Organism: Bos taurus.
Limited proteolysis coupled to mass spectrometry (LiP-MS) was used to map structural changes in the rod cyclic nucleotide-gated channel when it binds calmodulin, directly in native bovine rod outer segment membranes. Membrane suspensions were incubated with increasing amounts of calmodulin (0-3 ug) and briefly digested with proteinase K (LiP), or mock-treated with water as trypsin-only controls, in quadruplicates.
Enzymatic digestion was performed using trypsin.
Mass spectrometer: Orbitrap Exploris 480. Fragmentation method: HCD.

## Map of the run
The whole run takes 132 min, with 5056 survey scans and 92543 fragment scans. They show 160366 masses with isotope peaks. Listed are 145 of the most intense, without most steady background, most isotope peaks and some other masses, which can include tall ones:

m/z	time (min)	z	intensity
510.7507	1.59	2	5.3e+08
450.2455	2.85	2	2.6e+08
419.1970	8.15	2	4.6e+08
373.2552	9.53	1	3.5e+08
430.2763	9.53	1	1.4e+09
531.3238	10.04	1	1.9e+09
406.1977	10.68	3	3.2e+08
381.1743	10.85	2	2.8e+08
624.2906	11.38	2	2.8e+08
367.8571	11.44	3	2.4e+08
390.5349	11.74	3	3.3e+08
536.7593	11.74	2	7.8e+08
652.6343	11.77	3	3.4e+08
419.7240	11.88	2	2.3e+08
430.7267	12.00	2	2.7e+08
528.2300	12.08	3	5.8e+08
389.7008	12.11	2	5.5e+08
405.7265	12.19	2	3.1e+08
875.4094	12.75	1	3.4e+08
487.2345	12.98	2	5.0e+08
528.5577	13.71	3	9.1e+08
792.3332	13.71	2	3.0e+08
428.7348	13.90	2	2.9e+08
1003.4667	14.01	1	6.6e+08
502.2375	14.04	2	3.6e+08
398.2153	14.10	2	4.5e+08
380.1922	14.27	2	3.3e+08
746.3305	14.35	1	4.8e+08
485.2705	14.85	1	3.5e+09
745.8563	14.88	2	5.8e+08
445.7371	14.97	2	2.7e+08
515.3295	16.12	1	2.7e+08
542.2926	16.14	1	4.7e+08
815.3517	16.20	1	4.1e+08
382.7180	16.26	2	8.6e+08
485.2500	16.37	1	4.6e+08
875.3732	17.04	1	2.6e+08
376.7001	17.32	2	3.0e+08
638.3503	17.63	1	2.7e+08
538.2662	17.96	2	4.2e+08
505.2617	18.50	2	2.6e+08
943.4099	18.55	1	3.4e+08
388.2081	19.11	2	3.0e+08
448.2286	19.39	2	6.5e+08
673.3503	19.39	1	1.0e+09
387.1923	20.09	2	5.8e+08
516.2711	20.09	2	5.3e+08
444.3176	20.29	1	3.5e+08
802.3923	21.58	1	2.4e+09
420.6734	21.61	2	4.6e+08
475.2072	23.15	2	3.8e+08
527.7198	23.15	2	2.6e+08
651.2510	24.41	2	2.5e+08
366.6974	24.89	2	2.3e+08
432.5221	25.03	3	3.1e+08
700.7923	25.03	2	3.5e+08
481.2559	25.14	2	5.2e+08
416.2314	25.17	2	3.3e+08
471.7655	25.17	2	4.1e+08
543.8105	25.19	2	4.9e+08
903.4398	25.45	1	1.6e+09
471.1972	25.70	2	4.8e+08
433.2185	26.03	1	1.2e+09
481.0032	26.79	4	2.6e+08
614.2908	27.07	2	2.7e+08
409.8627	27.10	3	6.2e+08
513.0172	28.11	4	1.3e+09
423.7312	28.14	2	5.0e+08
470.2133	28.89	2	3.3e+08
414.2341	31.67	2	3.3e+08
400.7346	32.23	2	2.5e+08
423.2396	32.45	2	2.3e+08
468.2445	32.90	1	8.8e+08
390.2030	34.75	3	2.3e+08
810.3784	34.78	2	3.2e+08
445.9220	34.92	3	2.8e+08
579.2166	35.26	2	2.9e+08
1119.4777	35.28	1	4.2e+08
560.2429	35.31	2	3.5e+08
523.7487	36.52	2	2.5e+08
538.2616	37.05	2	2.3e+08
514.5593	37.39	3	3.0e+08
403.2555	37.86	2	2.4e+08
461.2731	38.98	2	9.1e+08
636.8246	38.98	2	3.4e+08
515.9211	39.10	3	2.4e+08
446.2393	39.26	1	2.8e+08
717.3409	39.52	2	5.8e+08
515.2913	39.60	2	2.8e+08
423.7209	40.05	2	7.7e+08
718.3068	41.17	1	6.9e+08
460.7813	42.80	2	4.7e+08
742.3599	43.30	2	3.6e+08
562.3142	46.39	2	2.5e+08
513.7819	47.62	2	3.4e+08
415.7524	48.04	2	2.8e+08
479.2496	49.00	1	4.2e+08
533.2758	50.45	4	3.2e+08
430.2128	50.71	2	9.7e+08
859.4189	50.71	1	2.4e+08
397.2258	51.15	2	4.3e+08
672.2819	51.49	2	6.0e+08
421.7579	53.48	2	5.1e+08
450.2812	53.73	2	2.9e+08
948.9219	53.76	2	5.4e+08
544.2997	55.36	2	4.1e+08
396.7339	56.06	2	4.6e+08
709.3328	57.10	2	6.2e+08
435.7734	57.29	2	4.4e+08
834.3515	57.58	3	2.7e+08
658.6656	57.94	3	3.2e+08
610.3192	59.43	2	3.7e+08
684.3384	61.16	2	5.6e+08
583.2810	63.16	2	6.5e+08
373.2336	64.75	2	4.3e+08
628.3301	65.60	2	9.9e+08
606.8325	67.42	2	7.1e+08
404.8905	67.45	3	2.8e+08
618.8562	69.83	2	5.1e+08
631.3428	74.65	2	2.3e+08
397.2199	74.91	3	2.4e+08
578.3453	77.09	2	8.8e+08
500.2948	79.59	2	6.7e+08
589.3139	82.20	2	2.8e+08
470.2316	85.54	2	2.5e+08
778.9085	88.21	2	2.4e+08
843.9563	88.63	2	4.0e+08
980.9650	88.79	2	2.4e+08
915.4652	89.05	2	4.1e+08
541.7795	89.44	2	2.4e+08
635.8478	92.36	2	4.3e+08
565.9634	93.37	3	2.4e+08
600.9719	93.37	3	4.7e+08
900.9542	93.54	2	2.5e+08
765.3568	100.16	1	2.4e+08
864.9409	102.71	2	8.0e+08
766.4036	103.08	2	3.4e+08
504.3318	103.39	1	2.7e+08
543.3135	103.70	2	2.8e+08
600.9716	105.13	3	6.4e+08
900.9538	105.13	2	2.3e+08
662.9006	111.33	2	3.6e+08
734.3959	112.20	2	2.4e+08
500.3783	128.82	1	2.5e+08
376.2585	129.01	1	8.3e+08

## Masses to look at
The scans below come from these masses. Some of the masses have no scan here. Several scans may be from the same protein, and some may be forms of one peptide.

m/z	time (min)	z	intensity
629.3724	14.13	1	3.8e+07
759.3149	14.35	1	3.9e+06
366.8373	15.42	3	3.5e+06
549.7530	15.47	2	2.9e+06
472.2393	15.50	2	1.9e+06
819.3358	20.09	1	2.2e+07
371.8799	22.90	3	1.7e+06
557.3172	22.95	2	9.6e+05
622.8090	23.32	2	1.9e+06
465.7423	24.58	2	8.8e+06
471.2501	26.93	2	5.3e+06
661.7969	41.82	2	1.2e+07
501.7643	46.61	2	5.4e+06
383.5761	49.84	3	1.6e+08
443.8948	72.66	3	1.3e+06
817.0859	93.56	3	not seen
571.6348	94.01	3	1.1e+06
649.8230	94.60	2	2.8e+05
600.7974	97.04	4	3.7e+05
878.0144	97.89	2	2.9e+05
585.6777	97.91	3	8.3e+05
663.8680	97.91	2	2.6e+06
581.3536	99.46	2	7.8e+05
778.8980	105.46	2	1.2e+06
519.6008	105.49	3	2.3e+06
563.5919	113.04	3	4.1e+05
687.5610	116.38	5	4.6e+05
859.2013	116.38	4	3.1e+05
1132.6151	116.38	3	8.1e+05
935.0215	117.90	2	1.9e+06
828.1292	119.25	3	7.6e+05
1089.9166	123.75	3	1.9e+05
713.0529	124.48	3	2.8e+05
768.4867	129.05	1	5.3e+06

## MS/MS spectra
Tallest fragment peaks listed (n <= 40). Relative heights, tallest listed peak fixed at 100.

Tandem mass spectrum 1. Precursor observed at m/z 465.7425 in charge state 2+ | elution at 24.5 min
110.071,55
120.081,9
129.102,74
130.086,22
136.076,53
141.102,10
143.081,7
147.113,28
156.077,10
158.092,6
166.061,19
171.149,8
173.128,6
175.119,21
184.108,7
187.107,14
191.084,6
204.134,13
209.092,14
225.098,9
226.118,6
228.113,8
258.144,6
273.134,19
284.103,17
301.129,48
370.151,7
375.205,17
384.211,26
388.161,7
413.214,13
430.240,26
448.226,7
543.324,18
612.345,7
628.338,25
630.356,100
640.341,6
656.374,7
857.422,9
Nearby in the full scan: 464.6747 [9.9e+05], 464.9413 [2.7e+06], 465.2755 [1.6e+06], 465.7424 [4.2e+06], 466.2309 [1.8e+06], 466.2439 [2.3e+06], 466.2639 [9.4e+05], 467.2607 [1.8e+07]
Assignment: YHSLPSAR (prob. 99%)
Matched peaks:
ion	m/z
y6	630.36
imm(H)	110.07
imm(Y)	136.08
b2	301.13
y4	430.24
y7^2+	384.21
y1	175.12
a2	273.13
y5	543.32
y7-H2O^2+	375.21
y4-NH3	413.21
HS internal	225.10
b3	388.16
y6-H2O	612.35
b3-H2O	370.15
y1-NH3	158.09

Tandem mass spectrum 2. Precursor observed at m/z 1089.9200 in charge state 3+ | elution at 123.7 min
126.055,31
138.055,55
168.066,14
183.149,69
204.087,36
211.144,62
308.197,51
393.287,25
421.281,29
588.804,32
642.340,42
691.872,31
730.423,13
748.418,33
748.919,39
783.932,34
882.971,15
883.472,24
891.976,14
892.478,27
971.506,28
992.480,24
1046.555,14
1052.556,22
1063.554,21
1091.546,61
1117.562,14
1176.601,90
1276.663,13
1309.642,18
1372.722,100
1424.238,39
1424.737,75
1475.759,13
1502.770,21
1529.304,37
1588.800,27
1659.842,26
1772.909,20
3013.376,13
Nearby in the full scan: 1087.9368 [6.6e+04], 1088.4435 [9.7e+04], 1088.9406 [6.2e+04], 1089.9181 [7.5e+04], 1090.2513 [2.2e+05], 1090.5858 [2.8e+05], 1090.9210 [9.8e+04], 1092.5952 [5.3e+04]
Assignment: LPPLPSLTSQPHQVLASEPVPFSDLQQVSR (prob. 90%)
Matched peaks:
ion	m/z
y12	1372.72
y10	1176.60
y26^2+ isotope	1424.74
a2	183.15
b2	211.14
b3	308.20
y26^2+	1424.24
b14^2+ isotope	748.92
y28^2+	1529.30
b14^2+	748.42
y10^2+	588.80
b4	421.28
y14	1588.80
y15	1659.84
a4	393.29
y16	1772.91
y6	730.42

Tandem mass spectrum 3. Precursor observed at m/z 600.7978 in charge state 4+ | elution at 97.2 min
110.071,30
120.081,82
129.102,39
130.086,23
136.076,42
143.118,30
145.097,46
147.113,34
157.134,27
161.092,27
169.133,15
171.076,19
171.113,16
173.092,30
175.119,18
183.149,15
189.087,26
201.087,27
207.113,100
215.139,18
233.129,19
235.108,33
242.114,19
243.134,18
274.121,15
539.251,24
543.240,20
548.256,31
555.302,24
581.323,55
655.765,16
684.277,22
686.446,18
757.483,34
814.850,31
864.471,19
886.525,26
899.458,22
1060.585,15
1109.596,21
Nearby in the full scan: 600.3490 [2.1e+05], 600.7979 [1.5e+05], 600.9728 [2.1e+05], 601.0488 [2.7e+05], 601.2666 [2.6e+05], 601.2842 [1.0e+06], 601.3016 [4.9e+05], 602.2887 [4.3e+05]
Assignment: SFLC[+57.0215]GSEHLPYPLGSHDGLSVK (prob. 60%)
Matched peaks:
ion	m/z
a2	207.11
imm(F)	120.08
imm(Y)	136.08
y1-H2O	129.10
y1	147.11
b2	235.11
imm(H)	110.07
y11^2+	555.30
y1-NH3	130.09
y9	899.46
y11	1109.60
y4-NH3^2+	215.14

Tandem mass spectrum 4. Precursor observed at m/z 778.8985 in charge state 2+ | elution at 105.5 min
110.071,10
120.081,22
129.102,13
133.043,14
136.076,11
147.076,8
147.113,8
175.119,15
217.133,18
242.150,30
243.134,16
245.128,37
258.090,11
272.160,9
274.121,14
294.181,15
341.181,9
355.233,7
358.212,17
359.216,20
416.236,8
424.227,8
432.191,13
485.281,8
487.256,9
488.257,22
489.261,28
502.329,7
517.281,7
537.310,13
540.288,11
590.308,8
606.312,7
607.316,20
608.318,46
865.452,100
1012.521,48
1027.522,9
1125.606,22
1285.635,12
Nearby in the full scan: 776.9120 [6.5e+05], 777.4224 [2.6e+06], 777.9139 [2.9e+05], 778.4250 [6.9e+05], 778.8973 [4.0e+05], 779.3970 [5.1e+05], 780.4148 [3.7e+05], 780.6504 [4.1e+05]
Assignment: TGLC[+57.0215]LFPLDEVHR (prob. 99%)
Matched peaks:
ion	m/z
y7	865.45
y8	1012.52
y9	1125.61
imm(F)	120.08
LFP internal	358.21
y1	175.12
imm(C(cam))	133.04
b4	432.19
y10	1285.64
y4	540.29
imm(H)	110.07
b3	272.16
y7-H2O^2+	424.23

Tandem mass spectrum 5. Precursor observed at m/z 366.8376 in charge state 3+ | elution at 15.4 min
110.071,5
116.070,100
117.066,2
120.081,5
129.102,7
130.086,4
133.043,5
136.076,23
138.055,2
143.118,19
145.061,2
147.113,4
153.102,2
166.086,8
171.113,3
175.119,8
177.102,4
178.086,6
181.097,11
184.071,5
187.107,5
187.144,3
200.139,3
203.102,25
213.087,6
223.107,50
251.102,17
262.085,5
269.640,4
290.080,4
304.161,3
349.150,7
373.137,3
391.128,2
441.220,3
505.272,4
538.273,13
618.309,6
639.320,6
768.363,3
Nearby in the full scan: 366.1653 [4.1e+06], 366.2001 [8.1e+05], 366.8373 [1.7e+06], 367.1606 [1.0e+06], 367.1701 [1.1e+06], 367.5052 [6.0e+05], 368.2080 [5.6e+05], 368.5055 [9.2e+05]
Assignment: AVC[+57.0215]ETPHER (prob. 98%)
Matched peaks:
ion	m/z
a2	143.12
y4	538.27
y1	175.12
y5	639.32
imm(C(cam))	133.04
imm(H)	110.07
y4^2+	269.64
y6	768.36
y3	441.22
y2	304.16
b2	171.11
b2-H2O	153.10

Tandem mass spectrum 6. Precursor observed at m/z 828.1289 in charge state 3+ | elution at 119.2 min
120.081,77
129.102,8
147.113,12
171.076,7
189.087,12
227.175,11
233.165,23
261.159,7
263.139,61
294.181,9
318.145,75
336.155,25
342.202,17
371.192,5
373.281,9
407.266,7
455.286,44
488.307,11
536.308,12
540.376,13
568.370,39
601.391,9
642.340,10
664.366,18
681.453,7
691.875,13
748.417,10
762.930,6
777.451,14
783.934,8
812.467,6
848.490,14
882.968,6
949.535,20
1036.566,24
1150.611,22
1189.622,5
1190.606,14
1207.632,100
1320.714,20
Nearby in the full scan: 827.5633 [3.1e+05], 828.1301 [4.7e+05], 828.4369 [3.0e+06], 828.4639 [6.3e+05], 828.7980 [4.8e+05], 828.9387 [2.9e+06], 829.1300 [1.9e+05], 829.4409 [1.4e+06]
Assignment: KLPPLPSLTSQPHQVLASEPVPF (prob. 60%)
Matched peaks:
ion	m/z
imm(F)	120.08
y2	263.14
y12	1320.71
PVP internal	294.18
b14^2+	762.93
b15^2+	812.47

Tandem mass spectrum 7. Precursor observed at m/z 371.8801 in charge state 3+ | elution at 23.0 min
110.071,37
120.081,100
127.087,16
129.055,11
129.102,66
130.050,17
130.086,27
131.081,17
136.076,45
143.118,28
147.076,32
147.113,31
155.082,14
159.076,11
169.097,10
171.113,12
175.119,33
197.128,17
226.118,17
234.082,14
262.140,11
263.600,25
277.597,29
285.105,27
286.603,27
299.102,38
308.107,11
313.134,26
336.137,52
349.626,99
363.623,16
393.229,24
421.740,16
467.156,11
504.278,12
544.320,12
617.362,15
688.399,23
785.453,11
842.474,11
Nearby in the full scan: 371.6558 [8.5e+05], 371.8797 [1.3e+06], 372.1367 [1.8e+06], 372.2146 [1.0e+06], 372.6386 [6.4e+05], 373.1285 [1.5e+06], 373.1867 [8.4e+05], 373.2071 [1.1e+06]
Assignment: VATGPALDNKK (prob. 99%)
Matched peaks:
ion	m/z
y1-H2O	129.10
y1	147.11
a2	143.12
y1-NH3	130.09
y7^2+	393.23
y6	688.40
y8^2+	421.74
y5	617.36
y4	504.28
b2	171.11
y8	842.47
y7	785.45

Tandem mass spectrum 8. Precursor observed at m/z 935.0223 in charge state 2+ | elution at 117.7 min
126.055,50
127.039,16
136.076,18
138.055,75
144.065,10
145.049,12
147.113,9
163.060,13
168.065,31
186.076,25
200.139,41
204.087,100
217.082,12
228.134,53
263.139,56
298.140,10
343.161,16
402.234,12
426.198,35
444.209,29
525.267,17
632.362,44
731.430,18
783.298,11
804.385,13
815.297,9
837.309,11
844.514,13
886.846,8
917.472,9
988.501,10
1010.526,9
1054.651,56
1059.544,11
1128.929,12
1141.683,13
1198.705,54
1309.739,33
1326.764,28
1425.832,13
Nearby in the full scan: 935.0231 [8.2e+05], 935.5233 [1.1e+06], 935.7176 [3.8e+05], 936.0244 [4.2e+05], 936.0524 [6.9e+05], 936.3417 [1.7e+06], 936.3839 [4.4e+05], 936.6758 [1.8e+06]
Assignment: NLDTVQGSPLLVGSDLLK (prob. 99%)
Matched peaks:
ion	m/z
y10	1054.65
y12	1198.71
b2	228.13
y6	632.36
a2	200.14
b4-H2O	426.20
y13-NH3	1309.74
b4	444.21
y13	1326.76
y7	731.43
b5-H2O	525.27
b3	343.16
y14	1425.83
y8	844.51
y11	1141.68
DT internal	217.08
y1	147.11

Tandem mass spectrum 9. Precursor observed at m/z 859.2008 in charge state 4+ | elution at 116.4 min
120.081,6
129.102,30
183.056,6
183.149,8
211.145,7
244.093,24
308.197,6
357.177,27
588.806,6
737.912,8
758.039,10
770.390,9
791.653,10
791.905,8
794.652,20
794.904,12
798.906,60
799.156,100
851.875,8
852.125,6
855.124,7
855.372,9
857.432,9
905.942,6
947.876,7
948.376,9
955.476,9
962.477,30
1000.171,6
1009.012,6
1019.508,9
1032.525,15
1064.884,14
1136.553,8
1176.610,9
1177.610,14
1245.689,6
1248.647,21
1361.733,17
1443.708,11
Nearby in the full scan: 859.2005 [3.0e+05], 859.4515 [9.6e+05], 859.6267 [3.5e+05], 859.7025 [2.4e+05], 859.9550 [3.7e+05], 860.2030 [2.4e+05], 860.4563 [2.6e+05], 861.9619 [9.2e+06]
Assignment: KLPPLPSLTSQPHQVLASEPVPFSDLQQVSR and a calcium ion in place of two protons (+37.947 Da), position not fixed by the fragments (prob. 40%)
Matched peaks:
ion	m/z
y29^4+ isotope	799.16
y29^4+	798.91
y26^3+	962.48
DLQ internal	357.18
y28^3+	1032.53
y29^3+	1064.88
y20^3+	758.04
y18^2+	1019.51
y10	1176.61
y17^2+	955.48
y20^2+	1136.55
y16^2+	905.94
LPP internal	308.20
y27^3+	1000.17
y10^2+	588.81
imm(F)	120.08

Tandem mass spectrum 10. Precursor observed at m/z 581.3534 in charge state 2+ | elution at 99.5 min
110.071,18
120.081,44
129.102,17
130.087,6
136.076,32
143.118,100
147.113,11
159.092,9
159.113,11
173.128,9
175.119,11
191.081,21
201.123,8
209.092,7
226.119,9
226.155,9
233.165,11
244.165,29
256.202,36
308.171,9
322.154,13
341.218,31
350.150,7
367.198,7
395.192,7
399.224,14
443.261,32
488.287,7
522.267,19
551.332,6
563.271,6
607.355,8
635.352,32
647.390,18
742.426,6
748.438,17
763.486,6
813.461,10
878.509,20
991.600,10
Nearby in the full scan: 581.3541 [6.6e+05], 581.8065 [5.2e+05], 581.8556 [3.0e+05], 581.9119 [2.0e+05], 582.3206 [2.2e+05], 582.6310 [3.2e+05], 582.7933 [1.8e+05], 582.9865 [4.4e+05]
Assignment: [+57.0215]-ILDVLGHIPK (prob. 90%)
Matched peaks:
ion	m/z
a1	143.12
a2	256.20
y2	244.17
y8	878.51
imm(H)	110.07
y6-NH3	647.39
y1-H2O	129.10
b3	399.22
y1	147.11
y9	991.60
LGH internal	308.17
y2-H2O	226.16
y1-NH3	130.09
y5	551.33
y7	763.49

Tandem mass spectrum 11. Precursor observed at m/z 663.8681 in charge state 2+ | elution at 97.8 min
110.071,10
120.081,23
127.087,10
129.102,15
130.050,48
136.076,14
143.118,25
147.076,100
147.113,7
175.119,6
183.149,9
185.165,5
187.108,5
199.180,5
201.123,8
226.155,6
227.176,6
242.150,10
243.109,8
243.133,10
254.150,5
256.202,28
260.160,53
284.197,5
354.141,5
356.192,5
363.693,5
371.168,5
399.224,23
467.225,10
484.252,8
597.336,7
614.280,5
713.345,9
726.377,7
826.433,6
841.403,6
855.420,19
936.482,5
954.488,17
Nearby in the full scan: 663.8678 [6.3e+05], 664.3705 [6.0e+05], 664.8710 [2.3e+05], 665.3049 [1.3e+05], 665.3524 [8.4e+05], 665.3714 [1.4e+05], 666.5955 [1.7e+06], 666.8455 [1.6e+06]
Assignment: LQGGQIEEVILQ (prob. 99%)
Matched peaks:
ion	m/z
y1	147.08
y2	260.16
y1-NH3	130.05
b8	855.42
b9	954.49
b2	242.15
y2-NH3	243.13
b5-NH3	467.23
b5	484.25
QGG internal	243.11
b7	726.38
b6	597.34
IL internal	227.18
b4	356.19
QGGQ internal	371.17
IL-CO internal	199.18
b9-H2O	936.48

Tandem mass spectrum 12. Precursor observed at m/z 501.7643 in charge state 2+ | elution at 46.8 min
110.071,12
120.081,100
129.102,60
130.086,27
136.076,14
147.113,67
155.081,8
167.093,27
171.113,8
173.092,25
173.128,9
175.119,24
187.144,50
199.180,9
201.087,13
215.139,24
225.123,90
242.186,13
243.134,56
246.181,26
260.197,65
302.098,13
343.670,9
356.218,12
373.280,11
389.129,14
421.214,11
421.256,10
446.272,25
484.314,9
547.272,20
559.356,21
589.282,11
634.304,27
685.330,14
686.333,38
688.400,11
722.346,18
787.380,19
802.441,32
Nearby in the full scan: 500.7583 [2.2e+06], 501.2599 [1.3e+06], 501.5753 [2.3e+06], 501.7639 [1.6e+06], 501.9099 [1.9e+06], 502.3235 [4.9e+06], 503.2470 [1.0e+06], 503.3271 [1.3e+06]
Assignment: AENELSLAR (prob. 90%)
Matched peaks:
ion	m/z
y7	802.44
a2	173.09
y4	446.27
y1	175.12
y5	559.36
b2	201.09
y6	688.40

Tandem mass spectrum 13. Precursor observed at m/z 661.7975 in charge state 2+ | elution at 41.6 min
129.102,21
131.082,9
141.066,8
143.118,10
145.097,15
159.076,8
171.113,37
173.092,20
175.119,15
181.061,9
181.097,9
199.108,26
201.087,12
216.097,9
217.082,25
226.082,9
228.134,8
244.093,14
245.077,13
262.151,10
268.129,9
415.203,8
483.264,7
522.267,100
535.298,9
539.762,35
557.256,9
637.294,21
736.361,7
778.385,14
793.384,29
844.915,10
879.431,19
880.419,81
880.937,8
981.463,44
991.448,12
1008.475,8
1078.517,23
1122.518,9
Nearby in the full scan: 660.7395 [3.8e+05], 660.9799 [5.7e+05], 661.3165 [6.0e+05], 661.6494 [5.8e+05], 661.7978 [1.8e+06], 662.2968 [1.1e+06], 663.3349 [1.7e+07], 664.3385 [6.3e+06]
Assignment: no confident match

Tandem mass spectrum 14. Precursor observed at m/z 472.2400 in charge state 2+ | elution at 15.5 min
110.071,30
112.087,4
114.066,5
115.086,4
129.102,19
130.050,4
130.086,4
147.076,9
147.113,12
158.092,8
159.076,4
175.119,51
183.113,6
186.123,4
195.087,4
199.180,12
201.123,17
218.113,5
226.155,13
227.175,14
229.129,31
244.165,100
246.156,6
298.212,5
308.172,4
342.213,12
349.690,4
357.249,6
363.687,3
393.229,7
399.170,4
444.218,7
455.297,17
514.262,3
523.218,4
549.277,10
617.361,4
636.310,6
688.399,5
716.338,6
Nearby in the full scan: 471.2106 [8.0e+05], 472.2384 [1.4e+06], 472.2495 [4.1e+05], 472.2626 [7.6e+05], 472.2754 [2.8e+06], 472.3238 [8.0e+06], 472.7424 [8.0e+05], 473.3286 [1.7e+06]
Assignment: LGHSPPHAQ (prob. 60%)
Matched peaks:
ion	m/z
imm(H)	110.07
y5	549.28
y1	147.08
y6	636.31
y2	218.11
b3	308.17
y1-NH3	130.05
b7^2+	363.69

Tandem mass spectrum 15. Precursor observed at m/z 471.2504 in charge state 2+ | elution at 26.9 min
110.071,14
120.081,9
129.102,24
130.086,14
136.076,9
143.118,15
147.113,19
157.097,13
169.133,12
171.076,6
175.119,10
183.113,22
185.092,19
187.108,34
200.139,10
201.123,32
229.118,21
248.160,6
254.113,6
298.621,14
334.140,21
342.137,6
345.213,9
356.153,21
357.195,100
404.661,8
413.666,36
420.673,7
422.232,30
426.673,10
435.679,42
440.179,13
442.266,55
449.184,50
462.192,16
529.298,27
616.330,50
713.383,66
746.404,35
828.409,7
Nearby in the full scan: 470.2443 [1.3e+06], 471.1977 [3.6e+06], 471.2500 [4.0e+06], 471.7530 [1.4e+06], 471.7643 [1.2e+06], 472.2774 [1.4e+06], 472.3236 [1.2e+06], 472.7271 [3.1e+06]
Assignment: LDPSSPPTK (prob. 99%)
Matched peaks:
ion	m/z
y7^2+	357.20
y7	713.38
y4	442.27
y6	616.33
a2	201.12
y5	529.30
y1-H2O	129.10
b2	229.12
PS internal	185.09
y1	147.11
y1-NH3	130.09
PS-CO internal	157.10
y3	345.21
y8	828.41
y2	248.16

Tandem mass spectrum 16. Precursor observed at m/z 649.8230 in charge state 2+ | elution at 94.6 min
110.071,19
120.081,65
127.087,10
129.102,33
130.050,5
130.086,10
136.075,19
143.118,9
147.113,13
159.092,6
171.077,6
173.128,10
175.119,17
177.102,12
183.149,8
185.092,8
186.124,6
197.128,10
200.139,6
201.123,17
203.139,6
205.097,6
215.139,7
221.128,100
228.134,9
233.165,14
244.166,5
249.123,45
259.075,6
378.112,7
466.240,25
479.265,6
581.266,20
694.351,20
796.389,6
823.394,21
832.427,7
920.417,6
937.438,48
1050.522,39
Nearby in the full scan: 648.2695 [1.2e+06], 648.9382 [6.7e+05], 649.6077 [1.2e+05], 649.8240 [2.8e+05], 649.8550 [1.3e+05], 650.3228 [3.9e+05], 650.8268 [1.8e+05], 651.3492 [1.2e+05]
Assignment: TFINELDSGFR (prob. 99%)
Matched peaks:
ion	m/z
a2	221.13
imm(F)	120.08
y8	937.44
b2	249.12
y9	1050.52
y4	466.24
y7	823.39
y6	694.35
y5	581.27
y1	175.12
GF-CO internal	177.10
IN internal	228.13
IN-CO internal	200.14
y8-NH3	920.42
GF internal	205.10

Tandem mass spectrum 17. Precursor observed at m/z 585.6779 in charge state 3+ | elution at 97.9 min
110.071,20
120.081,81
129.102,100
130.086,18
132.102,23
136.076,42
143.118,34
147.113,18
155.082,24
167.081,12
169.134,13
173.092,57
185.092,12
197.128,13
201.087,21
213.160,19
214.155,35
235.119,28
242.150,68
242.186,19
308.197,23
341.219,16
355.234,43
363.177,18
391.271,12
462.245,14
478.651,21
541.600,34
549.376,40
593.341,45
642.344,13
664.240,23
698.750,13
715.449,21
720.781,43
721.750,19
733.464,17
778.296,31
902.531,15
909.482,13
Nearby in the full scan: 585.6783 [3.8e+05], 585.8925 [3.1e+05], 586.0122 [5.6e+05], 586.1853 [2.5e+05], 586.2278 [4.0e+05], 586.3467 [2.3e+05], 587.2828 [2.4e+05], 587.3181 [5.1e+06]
Assignment: KLPPLPSLTSQPHQVL (prob. 90%)
Matched peaks:
ion	m/z
y5	593.34
b5	549.38
y1	132.10
b7-H2O	715.45
imm(H)	110.07
y2-H2O	213.16
b2	242.19
b7	733.46
y3-H2O	341.22
y8	909.48

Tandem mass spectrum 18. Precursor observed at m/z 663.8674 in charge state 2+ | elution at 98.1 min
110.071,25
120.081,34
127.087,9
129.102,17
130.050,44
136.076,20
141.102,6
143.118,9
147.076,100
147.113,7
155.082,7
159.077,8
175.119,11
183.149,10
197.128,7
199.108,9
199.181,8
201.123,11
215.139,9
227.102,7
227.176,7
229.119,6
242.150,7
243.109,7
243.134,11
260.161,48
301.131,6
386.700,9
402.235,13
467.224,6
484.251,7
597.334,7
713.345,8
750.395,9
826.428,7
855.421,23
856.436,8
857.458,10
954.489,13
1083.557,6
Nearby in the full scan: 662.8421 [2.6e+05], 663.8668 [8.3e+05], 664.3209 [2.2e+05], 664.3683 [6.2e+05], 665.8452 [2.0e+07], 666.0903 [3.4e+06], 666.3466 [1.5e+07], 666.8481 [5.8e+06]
The same precursor as scan 11 and at about the same time. Shared peaks include scan 11's b2, b5, b6, b8, b9, y1 and y2.
Assignment: LQGGQIEEVILQ (prob. 99%)
Matched peaks:
ion	m/z
y1	147.08
y2	260.16
y1-NH3	130.05
b8	855.42
b9	954.49
y2-NH3	243.13
EV-CO internal	201.12
IL-CO internal	199.18
b6	597.33
b5	484.25
QGG internal	243.11
IL internal	227.18
b2	242.15
b5-NH3	467.22
EV internal	229.12

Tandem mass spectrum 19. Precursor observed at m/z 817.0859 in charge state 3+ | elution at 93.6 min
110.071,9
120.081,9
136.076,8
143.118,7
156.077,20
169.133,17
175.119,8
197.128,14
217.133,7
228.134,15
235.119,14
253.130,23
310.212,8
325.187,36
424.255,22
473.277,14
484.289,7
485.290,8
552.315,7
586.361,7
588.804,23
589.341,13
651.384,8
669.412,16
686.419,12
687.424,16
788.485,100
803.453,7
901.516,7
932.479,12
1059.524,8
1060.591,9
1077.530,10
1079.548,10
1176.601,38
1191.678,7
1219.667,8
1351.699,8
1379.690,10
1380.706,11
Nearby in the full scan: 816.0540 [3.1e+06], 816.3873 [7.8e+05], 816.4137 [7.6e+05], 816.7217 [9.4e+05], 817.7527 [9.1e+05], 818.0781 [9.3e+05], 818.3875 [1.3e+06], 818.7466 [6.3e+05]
Assignment: SQPHQVLASEPVPFSDLQQVSR (prob. 60%)
Matched peaks:
ion	m/z
y10	1176.60
y10^2+	588.80
y8	932.48
y9	1079.55
b10	1077.53
imm(H)	110.07
imm(F)	120.08
b10-H2O	1059.52
y1	175.12

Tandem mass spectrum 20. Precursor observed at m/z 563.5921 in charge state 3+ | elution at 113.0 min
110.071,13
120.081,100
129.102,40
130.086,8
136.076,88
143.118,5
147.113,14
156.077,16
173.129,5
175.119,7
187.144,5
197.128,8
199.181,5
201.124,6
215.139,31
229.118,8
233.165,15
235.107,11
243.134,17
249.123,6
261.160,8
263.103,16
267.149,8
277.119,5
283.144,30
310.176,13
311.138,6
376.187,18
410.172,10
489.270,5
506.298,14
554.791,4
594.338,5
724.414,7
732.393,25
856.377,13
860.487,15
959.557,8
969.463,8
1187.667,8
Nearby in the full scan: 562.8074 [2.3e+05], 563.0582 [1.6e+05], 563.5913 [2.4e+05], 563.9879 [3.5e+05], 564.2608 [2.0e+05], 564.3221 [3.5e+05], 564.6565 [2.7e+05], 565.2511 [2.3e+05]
Assignment: YFFDFLDEQAEKH (prob. 65%)
Matched peaks:
ion	m/z
imm(F)	120.08
imm(Y)	136.08
a2	283.14
DFL internal	376.19
FD internal	263.10
y1	156.08
FL-CO internal	233.17
imm(H)	110.07
y7	856.38
FD-CO internal	235.11
FFD internal	410.17
y8	969.46
FL internal	261.16
LD internal	229.12
y2-NH3	267.15
LD-CO internal	201.12
b2	311.14

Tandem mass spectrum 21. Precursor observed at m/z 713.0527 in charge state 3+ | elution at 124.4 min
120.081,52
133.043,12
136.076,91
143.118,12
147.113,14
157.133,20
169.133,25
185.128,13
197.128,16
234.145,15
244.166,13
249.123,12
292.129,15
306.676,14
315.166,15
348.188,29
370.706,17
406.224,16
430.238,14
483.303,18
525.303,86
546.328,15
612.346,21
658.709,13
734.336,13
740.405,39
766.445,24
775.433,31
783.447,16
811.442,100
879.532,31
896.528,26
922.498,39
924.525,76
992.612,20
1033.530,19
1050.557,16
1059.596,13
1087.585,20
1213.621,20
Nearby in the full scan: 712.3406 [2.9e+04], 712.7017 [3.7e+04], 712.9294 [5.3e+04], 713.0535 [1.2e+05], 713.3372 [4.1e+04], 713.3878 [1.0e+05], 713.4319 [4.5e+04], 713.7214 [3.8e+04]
Assignment: RQVVEQALYQFSNLLNSK (prob. 99%)
Matched peaks:
ion	m/z
b7	811.44
imm(Y)	136.08
b8	924.53
imm(F)	120.08
b6	740.41
y8	922.50
y7	775.43
y3	348.19
a8	896.53
b5	612.35
b9	1087.59
y10	1213.62
AL-CO internal	157.13
y9-NH3	1033.53
b4	483.30
b6^2+	370.71
y9	1050.56
b7^2+	406.22
a7	783.45
YQ internal	292.13
SNL internal	315.17
y2	234.15
b5^2+	306.68
y1	147.11
a9	1059.60
AL internal	185.13

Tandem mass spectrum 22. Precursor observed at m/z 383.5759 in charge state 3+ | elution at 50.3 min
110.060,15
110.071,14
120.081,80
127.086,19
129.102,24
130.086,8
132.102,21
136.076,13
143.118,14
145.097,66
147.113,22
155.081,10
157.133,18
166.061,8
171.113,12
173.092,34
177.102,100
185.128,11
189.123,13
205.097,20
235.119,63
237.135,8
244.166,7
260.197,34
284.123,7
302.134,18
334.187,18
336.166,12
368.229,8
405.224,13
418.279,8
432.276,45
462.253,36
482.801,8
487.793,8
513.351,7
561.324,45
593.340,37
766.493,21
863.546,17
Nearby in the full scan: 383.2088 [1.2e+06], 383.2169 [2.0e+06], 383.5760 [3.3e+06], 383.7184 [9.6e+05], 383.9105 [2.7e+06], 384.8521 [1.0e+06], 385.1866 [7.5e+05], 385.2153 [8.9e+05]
Assignment: unidentified

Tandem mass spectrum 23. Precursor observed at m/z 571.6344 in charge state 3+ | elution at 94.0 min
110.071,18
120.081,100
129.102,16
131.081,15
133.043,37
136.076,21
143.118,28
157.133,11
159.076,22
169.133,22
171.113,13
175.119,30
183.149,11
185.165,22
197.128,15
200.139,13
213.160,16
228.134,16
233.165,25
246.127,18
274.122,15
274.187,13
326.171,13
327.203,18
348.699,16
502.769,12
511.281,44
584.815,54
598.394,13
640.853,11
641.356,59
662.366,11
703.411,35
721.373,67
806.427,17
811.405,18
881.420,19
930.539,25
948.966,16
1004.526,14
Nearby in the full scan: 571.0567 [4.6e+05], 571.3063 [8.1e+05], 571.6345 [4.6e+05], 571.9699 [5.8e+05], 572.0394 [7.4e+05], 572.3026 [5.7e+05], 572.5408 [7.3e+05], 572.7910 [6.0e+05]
Assignment: TGLC[+57.0215]LFPLDEVHRR (prob. 99%)
Matched peaks:
ion	m/z
imm(F)	120.08
y11^2+	721.37
y10^2+	641.36
y9^2+	584.82
y8^2+	511.28
imm(C(cam))	133.04
y1	175.12
GL-CO internal	143.12
b2	159.08
LC[+57.0215]-CO internal	246.13
imm(H)	110.07
y13^2+	806.43
y5^2+	348.70
a2	131.08
LC[+57.0215] internal	274.12
y8-NH3	1004.53
GL internal	171.11
PLD internal	326.17
y8-NH3^2+	502.77

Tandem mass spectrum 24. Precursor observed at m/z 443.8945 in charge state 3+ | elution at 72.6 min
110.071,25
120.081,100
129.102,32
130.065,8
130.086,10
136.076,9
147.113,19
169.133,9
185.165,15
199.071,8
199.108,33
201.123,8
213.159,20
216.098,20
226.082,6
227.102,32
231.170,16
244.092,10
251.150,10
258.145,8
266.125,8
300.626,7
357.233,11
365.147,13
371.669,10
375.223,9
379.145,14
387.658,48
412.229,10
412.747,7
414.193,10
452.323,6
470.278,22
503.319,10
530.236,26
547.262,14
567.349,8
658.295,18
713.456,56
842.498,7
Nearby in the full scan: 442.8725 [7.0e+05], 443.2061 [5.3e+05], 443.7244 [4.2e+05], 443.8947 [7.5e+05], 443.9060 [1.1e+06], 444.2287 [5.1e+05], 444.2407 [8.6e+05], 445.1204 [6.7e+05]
Assignment: [-17.0265]-QRFDQFLHQK (prob. 90%)
Matched peaks:
ion	m/z
imm(F)	120.08
y1-H2O	129.10
b4	530.24
imm(H)	110.07
y1	147.11
b5	658.30
RFDQ internal	547.26
y1-NH3	130.09
y3	412.23
y2-NH3	258.15

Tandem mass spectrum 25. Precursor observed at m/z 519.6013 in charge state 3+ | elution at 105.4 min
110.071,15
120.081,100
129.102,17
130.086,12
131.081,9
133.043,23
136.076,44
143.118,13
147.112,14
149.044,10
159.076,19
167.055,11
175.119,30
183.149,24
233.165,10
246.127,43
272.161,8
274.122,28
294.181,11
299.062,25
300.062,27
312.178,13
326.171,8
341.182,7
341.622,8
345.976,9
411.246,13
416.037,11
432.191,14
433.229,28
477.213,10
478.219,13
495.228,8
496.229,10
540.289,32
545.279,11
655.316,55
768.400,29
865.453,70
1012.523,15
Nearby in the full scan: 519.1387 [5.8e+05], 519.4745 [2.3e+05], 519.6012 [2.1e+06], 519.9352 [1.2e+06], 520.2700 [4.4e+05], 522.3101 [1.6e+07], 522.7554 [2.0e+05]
Same neutral mass as scan 4, at another charge and at about the same time. The peaks in common include that scan's b3, b4, y1, y4, y7 and y8.
Assignment: TGLC[+57.0215]LFPLDEVHR (prob. 99%)
Matched peaks:
ion	m/z
imm(F)	120.08
y7	865.45
y5	655.32
LC[+57.0215]-CO internal	246.13
y4	540.29
y1	175.12
y6	768.40
LC[+57.0215] internal	274.12
y7^2+	433.23
imm(C(cam))	133.04
b2	159.08
imm(H)	110.07
y8	1012.52
b4	432.19
y3	411.25
y2	312.18
b5	545.28
a2	131.08
b3	272.16
PLD internal	326.17

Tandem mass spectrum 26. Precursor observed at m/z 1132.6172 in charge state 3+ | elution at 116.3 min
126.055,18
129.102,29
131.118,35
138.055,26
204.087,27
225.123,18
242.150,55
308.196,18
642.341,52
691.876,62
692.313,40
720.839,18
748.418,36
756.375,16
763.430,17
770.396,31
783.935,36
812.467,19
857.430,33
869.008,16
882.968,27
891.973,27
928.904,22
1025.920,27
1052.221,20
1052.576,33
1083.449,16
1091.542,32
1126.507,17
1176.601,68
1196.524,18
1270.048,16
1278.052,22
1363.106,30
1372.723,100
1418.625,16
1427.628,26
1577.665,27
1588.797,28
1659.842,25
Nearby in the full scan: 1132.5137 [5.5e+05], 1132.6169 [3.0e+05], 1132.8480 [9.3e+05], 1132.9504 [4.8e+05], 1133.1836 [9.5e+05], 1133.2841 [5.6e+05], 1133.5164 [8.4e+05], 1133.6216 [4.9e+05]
Relative to scan 2, this peptide measures about 128.09 Da heavier. Shared peaks include that scan's y10, y12, y14 and y15. Shifted by that mass, divided by the ion's charge: that scan's b14^2+ to 812.47 (b15^2+ here).
Assignment: KLPPLPSLTSQPHQVLASEPVPFSDLQQVSR (prob. 60%)
Matched peaks:
ion	m/z
y12	1372.72
y10	1176.60
b20-NH3^2+	1052.58
y14	1588.80
y15	1659.84
y29^3+	1052.22
b15^2+	812.47
LPP internal	308.20
b16^2+	869.01

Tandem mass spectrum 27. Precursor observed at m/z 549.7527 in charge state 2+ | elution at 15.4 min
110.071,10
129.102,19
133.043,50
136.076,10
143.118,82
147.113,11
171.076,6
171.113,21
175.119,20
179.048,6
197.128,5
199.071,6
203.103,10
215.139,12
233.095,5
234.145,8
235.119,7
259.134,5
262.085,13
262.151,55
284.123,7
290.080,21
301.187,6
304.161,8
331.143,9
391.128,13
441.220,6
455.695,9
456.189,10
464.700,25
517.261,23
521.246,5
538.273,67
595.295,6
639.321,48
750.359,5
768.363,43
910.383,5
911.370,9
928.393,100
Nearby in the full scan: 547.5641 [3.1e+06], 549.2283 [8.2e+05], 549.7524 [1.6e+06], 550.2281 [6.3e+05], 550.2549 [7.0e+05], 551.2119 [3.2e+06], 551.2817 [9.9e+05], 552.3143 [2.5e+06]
Same neutral mass as scan 5, in a different charge state and at about the same time. Shared peaks include that scan's b2, y1, y2, y3, y4, y5 and y6.
Assignment: AVC[+57.0215]ETPHER (prob. 99%)
Matched peaks:
ion	m/z
y7	928.39
a2	143.12
y4	538.27
imm(C(cam))	133.04
y5	639.32
y6	768.36
y7^2+	464.70
b2	171.11
C[+57.0215]E internal	290.08
y1	175.12
C[+57.0215]ET internal	391.13
C[+57.0215]E-CO internal	262.09
y7-NH3^2+	456.19
imm(H)	110.07
b3	331.14
y7-H2O^2+	455.70
y7-NH3	911.37
y2	304.16
PH internal	235.12
y3	441.22
y7-H2O	910.38
y6-H2O	750.36
y4-NH3	521.25

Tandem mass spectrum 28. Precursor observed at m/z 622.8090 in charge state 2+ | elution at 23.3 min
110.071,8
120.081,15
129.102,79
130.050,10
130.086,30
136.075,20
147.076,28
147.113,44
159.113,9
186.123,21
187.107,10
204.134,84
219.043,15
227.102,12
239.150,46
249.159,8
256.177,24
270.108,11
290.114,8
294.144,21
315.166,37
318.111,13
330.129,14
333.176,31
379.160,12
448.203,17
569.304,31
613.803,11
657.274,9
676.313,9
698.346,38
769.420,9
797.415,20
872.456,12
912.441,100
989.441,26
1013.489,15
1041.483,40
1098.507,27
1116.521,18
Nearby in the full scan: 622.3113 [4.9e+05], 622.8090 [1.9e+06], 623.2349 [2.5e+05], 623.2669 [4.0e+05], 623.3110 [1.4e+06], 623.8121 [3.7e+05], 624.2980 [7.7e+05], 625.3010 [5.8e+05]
Assignment: VRPTDEVDEGK (prob. 99%)
Matched peaks:
ion	m/z
b8	912.44
y2	204.13
y1-H2O	129.10
b2-NH3	239.15
y1	147.11
b9	1041.48
b6	698.35
y3-H2O	315.17
y3	333.18
b5	569.30
y1-NH3	130.09
b10	1098.51
y9	989.44
b2	256.18
y2-H2O	186.12
b7	797.42
y4	448.20
a9	1013.49
precursor-H2O^2+	613.80
y2-NH3	187.11
a7	769.42
y6	676.31
PTDEVD internal	657.27

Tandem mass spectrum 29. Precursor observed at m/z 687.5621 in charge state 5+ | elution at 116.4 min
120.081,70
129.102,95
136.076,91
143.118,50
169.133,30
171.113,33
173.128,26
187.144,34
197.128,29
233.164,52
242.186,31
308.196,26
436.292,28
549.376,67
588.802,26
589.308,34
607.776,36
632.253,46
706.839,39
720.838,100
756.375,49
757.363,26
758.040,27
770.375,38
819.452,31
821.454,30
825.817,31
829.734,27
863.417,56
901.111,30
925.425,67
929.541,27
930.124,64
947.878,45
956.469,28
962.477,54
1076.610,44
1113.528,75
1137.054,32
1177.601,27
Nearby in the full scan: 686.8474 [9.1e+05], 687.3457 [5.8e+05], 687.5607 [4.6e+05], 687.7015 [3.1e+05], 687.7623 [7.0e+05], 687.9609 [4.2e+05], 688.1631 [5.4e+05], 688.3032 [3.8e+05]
Assignment: KLPPLPSLTSQPHQVLASEPVPFSDLQQVSR with a potassium ion in place of a proton (+37.956 Da) (unlocalised) (prob. 40%)
Matched peaks:
ion	m/z
imm(F)	120.08
b5	549.38
y25^3+	930.12
y23^3+	863.42
y26^3+	962.48
y10^2+ isotope	589.31
b2	242.19
y24^3+	901.11
b4	436.29
y22^3+	829.73
y20^3+	758.04
LPP internal	308.20
y10^2+	588.80

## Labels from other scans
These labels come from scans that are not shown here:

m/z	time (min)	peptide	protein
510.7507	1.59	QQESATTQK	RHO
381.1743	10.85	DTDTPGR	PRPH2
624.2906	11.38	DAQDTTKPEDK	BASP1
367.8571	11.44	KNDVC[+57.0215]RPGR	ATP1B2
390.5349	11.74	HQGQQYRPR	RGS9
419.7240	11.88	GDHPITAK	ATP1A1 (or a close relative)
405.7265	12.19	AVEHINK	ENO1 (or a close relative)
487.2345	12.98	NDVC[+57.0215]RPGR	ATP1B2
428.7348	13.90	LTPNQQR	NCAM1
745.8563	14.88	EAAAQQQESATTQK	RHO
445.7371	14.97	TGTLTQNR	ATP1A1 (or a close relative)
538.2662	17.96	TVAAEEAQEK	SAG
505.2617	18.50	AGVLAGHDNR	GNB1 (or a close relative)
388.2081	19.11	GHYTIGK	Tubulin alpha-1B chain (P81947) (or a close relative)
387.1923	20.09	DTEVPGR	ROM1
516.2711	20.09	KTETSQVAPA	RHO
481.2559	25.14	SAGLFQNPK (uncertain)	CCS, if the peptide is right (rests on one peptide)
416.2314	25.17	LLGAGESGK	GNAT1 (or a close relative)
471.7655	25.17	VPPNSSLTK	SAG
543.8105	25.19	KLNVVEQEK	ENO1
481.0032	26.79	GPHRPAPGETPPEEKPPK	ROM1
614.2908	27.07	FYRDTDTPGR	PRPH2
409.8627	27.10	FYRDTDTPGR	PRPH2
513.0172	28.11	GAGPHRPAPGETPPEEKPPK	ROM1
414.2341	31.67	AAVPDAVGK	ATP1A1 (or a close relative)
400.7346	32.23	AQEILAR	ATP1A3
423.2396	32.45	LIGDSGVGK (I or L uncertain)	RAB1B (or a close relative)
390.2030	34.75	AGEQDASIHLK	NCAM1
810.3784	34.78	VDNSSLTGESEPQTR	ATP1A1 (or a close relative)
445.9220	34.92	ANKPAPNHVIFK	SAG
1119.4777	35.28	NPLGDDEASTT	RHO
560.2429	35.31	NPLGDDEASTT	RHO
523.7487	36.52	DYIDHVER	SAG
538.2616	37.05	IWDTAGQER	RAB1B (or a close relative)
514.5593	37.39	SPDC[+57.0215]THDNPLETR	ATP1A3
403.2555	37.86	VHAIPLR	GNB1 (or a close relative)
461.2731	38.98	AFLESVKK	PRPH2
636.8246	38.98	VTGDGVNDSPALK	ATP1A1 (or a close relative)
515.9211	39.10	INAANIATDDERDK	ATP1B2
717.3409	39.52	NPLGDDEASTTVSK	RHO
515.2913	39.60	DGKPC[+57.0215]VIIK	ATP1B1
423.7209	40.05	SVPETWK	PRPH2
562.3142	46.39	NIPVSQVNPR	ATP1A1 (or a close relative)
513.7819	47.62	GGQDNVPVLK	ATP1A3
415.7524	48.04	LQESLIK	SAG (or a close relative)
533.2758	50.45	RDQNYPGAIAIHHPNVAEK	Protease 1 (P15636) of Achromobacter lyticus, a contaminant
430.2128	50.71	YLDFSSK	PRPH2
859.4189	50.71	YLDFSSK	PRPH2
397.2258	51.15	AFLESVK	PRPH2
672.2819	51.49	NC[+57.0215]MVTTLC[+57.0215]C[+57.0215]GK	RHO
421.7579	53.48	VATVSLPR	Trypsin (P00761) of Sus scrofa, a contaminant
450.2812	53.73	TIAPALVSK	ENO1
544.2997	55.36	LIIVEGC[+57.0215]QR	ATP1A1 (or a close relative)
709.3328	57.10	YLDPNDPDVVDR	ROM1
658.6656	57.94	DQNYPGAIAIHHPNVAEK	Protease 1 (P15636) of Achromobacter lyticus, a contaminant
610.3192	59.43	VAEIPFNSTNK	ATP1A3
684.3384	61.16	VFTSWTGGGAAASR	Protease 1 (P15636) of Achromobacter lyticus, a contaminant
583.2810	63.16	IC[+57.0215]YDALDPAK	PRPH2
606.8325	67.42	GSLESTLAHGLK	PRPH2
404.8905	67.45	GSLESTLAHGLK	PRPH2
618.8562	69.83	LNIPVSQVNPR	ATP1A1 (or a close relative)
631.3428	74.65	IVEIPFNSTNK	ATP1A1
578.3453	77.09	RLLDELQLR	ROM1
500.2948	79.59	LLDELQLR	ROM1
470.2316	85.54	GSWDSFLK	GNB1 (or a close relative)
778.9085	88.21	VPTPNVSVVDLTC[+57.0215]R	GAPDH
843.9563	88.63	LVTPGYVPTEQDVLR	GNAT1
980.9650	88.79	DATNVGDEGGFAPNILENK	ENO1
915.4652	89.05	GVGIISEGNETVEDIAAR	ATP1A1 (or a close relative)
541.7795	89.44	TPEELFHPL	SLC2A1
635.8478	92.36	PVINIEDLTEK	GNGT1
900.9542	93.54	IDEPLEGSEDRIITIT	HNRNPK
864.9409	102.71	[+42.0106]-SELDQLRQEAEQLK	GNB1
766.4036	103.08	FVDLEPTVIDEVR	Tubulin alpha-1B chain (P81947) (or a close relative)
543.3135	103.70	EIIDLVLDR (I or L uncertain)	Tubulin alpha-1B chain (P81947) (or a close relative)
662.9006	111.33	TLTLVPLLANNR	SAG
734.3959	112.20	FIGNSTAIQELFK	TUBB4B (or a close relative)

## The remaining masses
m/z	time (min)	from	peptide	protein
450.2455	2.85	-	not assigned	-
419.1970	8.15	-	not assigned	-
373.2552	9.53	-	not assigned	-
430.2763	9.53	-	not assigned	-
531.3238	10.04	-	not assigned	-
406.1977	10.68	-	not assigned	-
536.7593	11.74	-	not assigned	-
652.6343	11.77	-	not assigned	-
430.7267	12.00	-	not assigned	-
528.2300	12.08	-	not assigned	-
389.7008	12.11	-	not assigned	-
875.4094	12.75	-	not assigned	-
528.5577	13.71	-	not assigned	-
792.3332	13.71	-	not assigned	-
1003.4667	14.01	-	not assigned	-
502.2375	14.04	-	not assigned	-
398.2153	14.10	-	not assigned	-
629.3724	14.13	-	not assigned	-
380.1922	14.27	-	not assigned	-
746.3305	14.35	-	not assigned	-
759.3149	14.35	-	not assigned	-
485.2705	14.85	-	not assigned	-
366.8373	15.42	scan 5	AVC[+57.0215]ETPHER	NDUFA5
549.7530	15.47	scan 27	AVC[+57.0215]ETPHER	NDUFA5
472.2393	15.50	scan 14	LGHSPPHAQ (uncertain)	PLXNB2, if the peptide is right
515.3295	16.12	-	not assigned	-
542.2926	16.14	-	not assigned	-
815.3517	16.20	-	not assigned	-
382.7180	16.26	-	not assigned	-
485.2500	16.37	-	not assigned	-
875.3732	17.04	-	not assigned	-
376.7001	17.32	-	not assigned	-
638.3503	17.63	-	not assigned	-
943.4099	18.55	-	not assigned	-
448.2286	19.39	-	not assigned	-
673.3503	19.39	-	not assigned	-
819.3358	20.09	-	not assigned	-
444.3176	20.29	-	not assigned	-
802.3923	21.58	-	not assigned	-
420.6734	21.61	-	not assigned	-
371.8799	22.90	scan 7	VATGPALDNKK	PLXNB2
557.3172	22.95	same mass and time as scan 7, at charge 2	VATGPALDNKK	PLXNB2
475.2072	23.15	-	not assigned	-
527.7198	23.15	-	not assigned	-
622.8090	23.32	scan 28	VRPTDEVDEGK	PLXNB2
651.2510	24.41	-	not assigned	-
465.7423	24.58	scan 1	YHSLPSAR	LAMTOR1
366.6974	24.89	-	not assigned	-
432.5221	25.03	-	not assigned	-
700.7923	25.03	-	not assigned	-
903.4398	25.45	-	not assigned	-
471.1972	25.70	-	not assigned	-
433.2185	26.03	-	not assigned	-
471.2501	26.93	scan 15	LDPSSPPTK	LAMTOR1
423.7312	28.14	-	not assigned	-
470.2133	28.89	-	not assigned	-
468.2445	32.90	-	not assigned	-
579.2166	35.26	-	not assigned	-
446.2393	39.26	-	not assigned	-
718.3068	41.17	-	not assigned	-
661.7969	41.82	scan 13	not assigned	-
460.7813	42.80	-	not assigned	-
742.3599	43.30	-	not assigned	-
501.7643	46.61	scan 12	AENELSLAR	NDUFA5
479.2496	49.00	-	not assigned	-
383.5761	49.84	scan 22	not assigned	-
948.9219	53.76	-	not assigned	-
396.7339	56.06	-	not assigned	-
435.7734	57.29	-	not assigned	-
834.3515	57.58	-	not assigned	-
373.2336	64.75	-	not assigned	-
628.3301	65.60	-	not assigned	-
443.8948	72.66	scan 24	[-17.0265]-QRFDQFLHQK	REEP5
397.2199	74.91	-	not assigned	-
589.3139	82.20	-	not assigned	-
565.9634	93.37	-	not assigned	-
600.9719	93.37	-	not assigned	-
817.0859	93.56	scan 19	SQPHQVLASEPVPFSDLQQVSR (uncertain)	LAMTOR1, if the peptide is right
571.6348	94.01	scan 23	TGLC[+57.0215]LFPLDEVHRR	PLXNB2
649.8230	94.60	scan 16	TFINELDSGFR	TSN
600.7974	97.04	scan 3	SFLC[+57.0215]GSEHLPYPLGSHDGLSVK (uncertain)	PLXNB2, if the peptide is right
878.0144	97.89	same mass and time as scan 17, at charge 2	KLPPLPSLTSQPHQVL	LAMTOR1
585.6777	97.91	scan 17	KLPPLPSLTSQPHQVL	LAMTOR1
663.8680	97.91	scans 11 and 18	LQGGQIEEVILQ	NDUFA5
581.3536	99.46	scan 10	[+57.0215]-ILDVLGHIPK	NDUFA5
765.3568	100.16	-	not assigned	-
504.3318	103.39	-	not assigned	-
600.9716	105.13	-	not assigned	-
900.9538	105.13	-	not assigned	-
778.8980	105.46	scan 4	TGLC[+57.0215]LFPLDEVHR	PLXNB2
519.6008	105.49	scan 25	TGLC[+57.0215]LFPLDEVHR	PLXNB2
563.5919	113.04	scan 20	YFFDFLDEQAEKH (uncertain)	PLXNB2, if the peptide is right
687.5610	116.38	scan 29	KLPPLPSLTSQPHQVLASEPVPFSDLQQVSR with a potassium ion in place of a proton (+37.956 Da); the site is not settled (only a guess)	LAMTOR1, if the peptide is right
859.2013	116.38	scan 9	KLPPLPSLTSQPHQVLASEPVPFSDLQQVSR with a calcium ion in place of two protons (+37.947 Da); the site is not settled (only a guess)	LAMTOR1, if the peptide is right
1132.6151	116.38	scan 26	KLPPLPSLTSQPHQVLASEPVPFSDLQQVSR (uncertain)	LAMTOR1, if the peptide is right
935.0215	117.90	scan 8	NLDTVQGSPLLVGSDLLK	PLXNB2
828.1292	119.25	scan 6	KLPPLPSLTSQPHQVLASEPVPF (uncertain)	LAMTOR1, if the peptide is right
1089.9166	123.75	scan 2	LPPLPSLTSQPHQVLASEPVPFSDLQQVSR	LAMTOR1
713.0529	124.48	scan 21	RQVVEQALYQFSNLLNSK	PLXNB2
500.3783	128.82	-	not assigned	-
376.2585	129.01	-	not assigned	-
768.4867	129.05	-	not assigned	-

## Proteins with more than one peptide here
- Scans 1, 2, 15 and 17: 4 peptides of Ragulator complex protein LAMTOR1 (LAMTOR1, Q3T0D8). These scans cover residues 23-31, 40-47 and 104-134 of its 161 residues. Scans 6, 9, 19, 26 and 29 may belong here too.
- Scans 4, 7, 8, 21, 23, 25 and 28: 6 peptides of Plexin-B2 (PLXNB2, G3X755). These scans cover residues 162-172, 405-418, 790-807, 1409-1426 and 1692-1702 of its 1938 residues. Scans 3, 14 and 20 may belong here too.
- Scans 5, 10, 11, 12, 18 and 27: 4 peptides of NADH dehydrogenase [ubiquinone] 1 alpha subcomplex subunit 5 (NDUFA5, P23935). These scans cover residues 15-23, 31-40 and 72-92 of its 116 residues.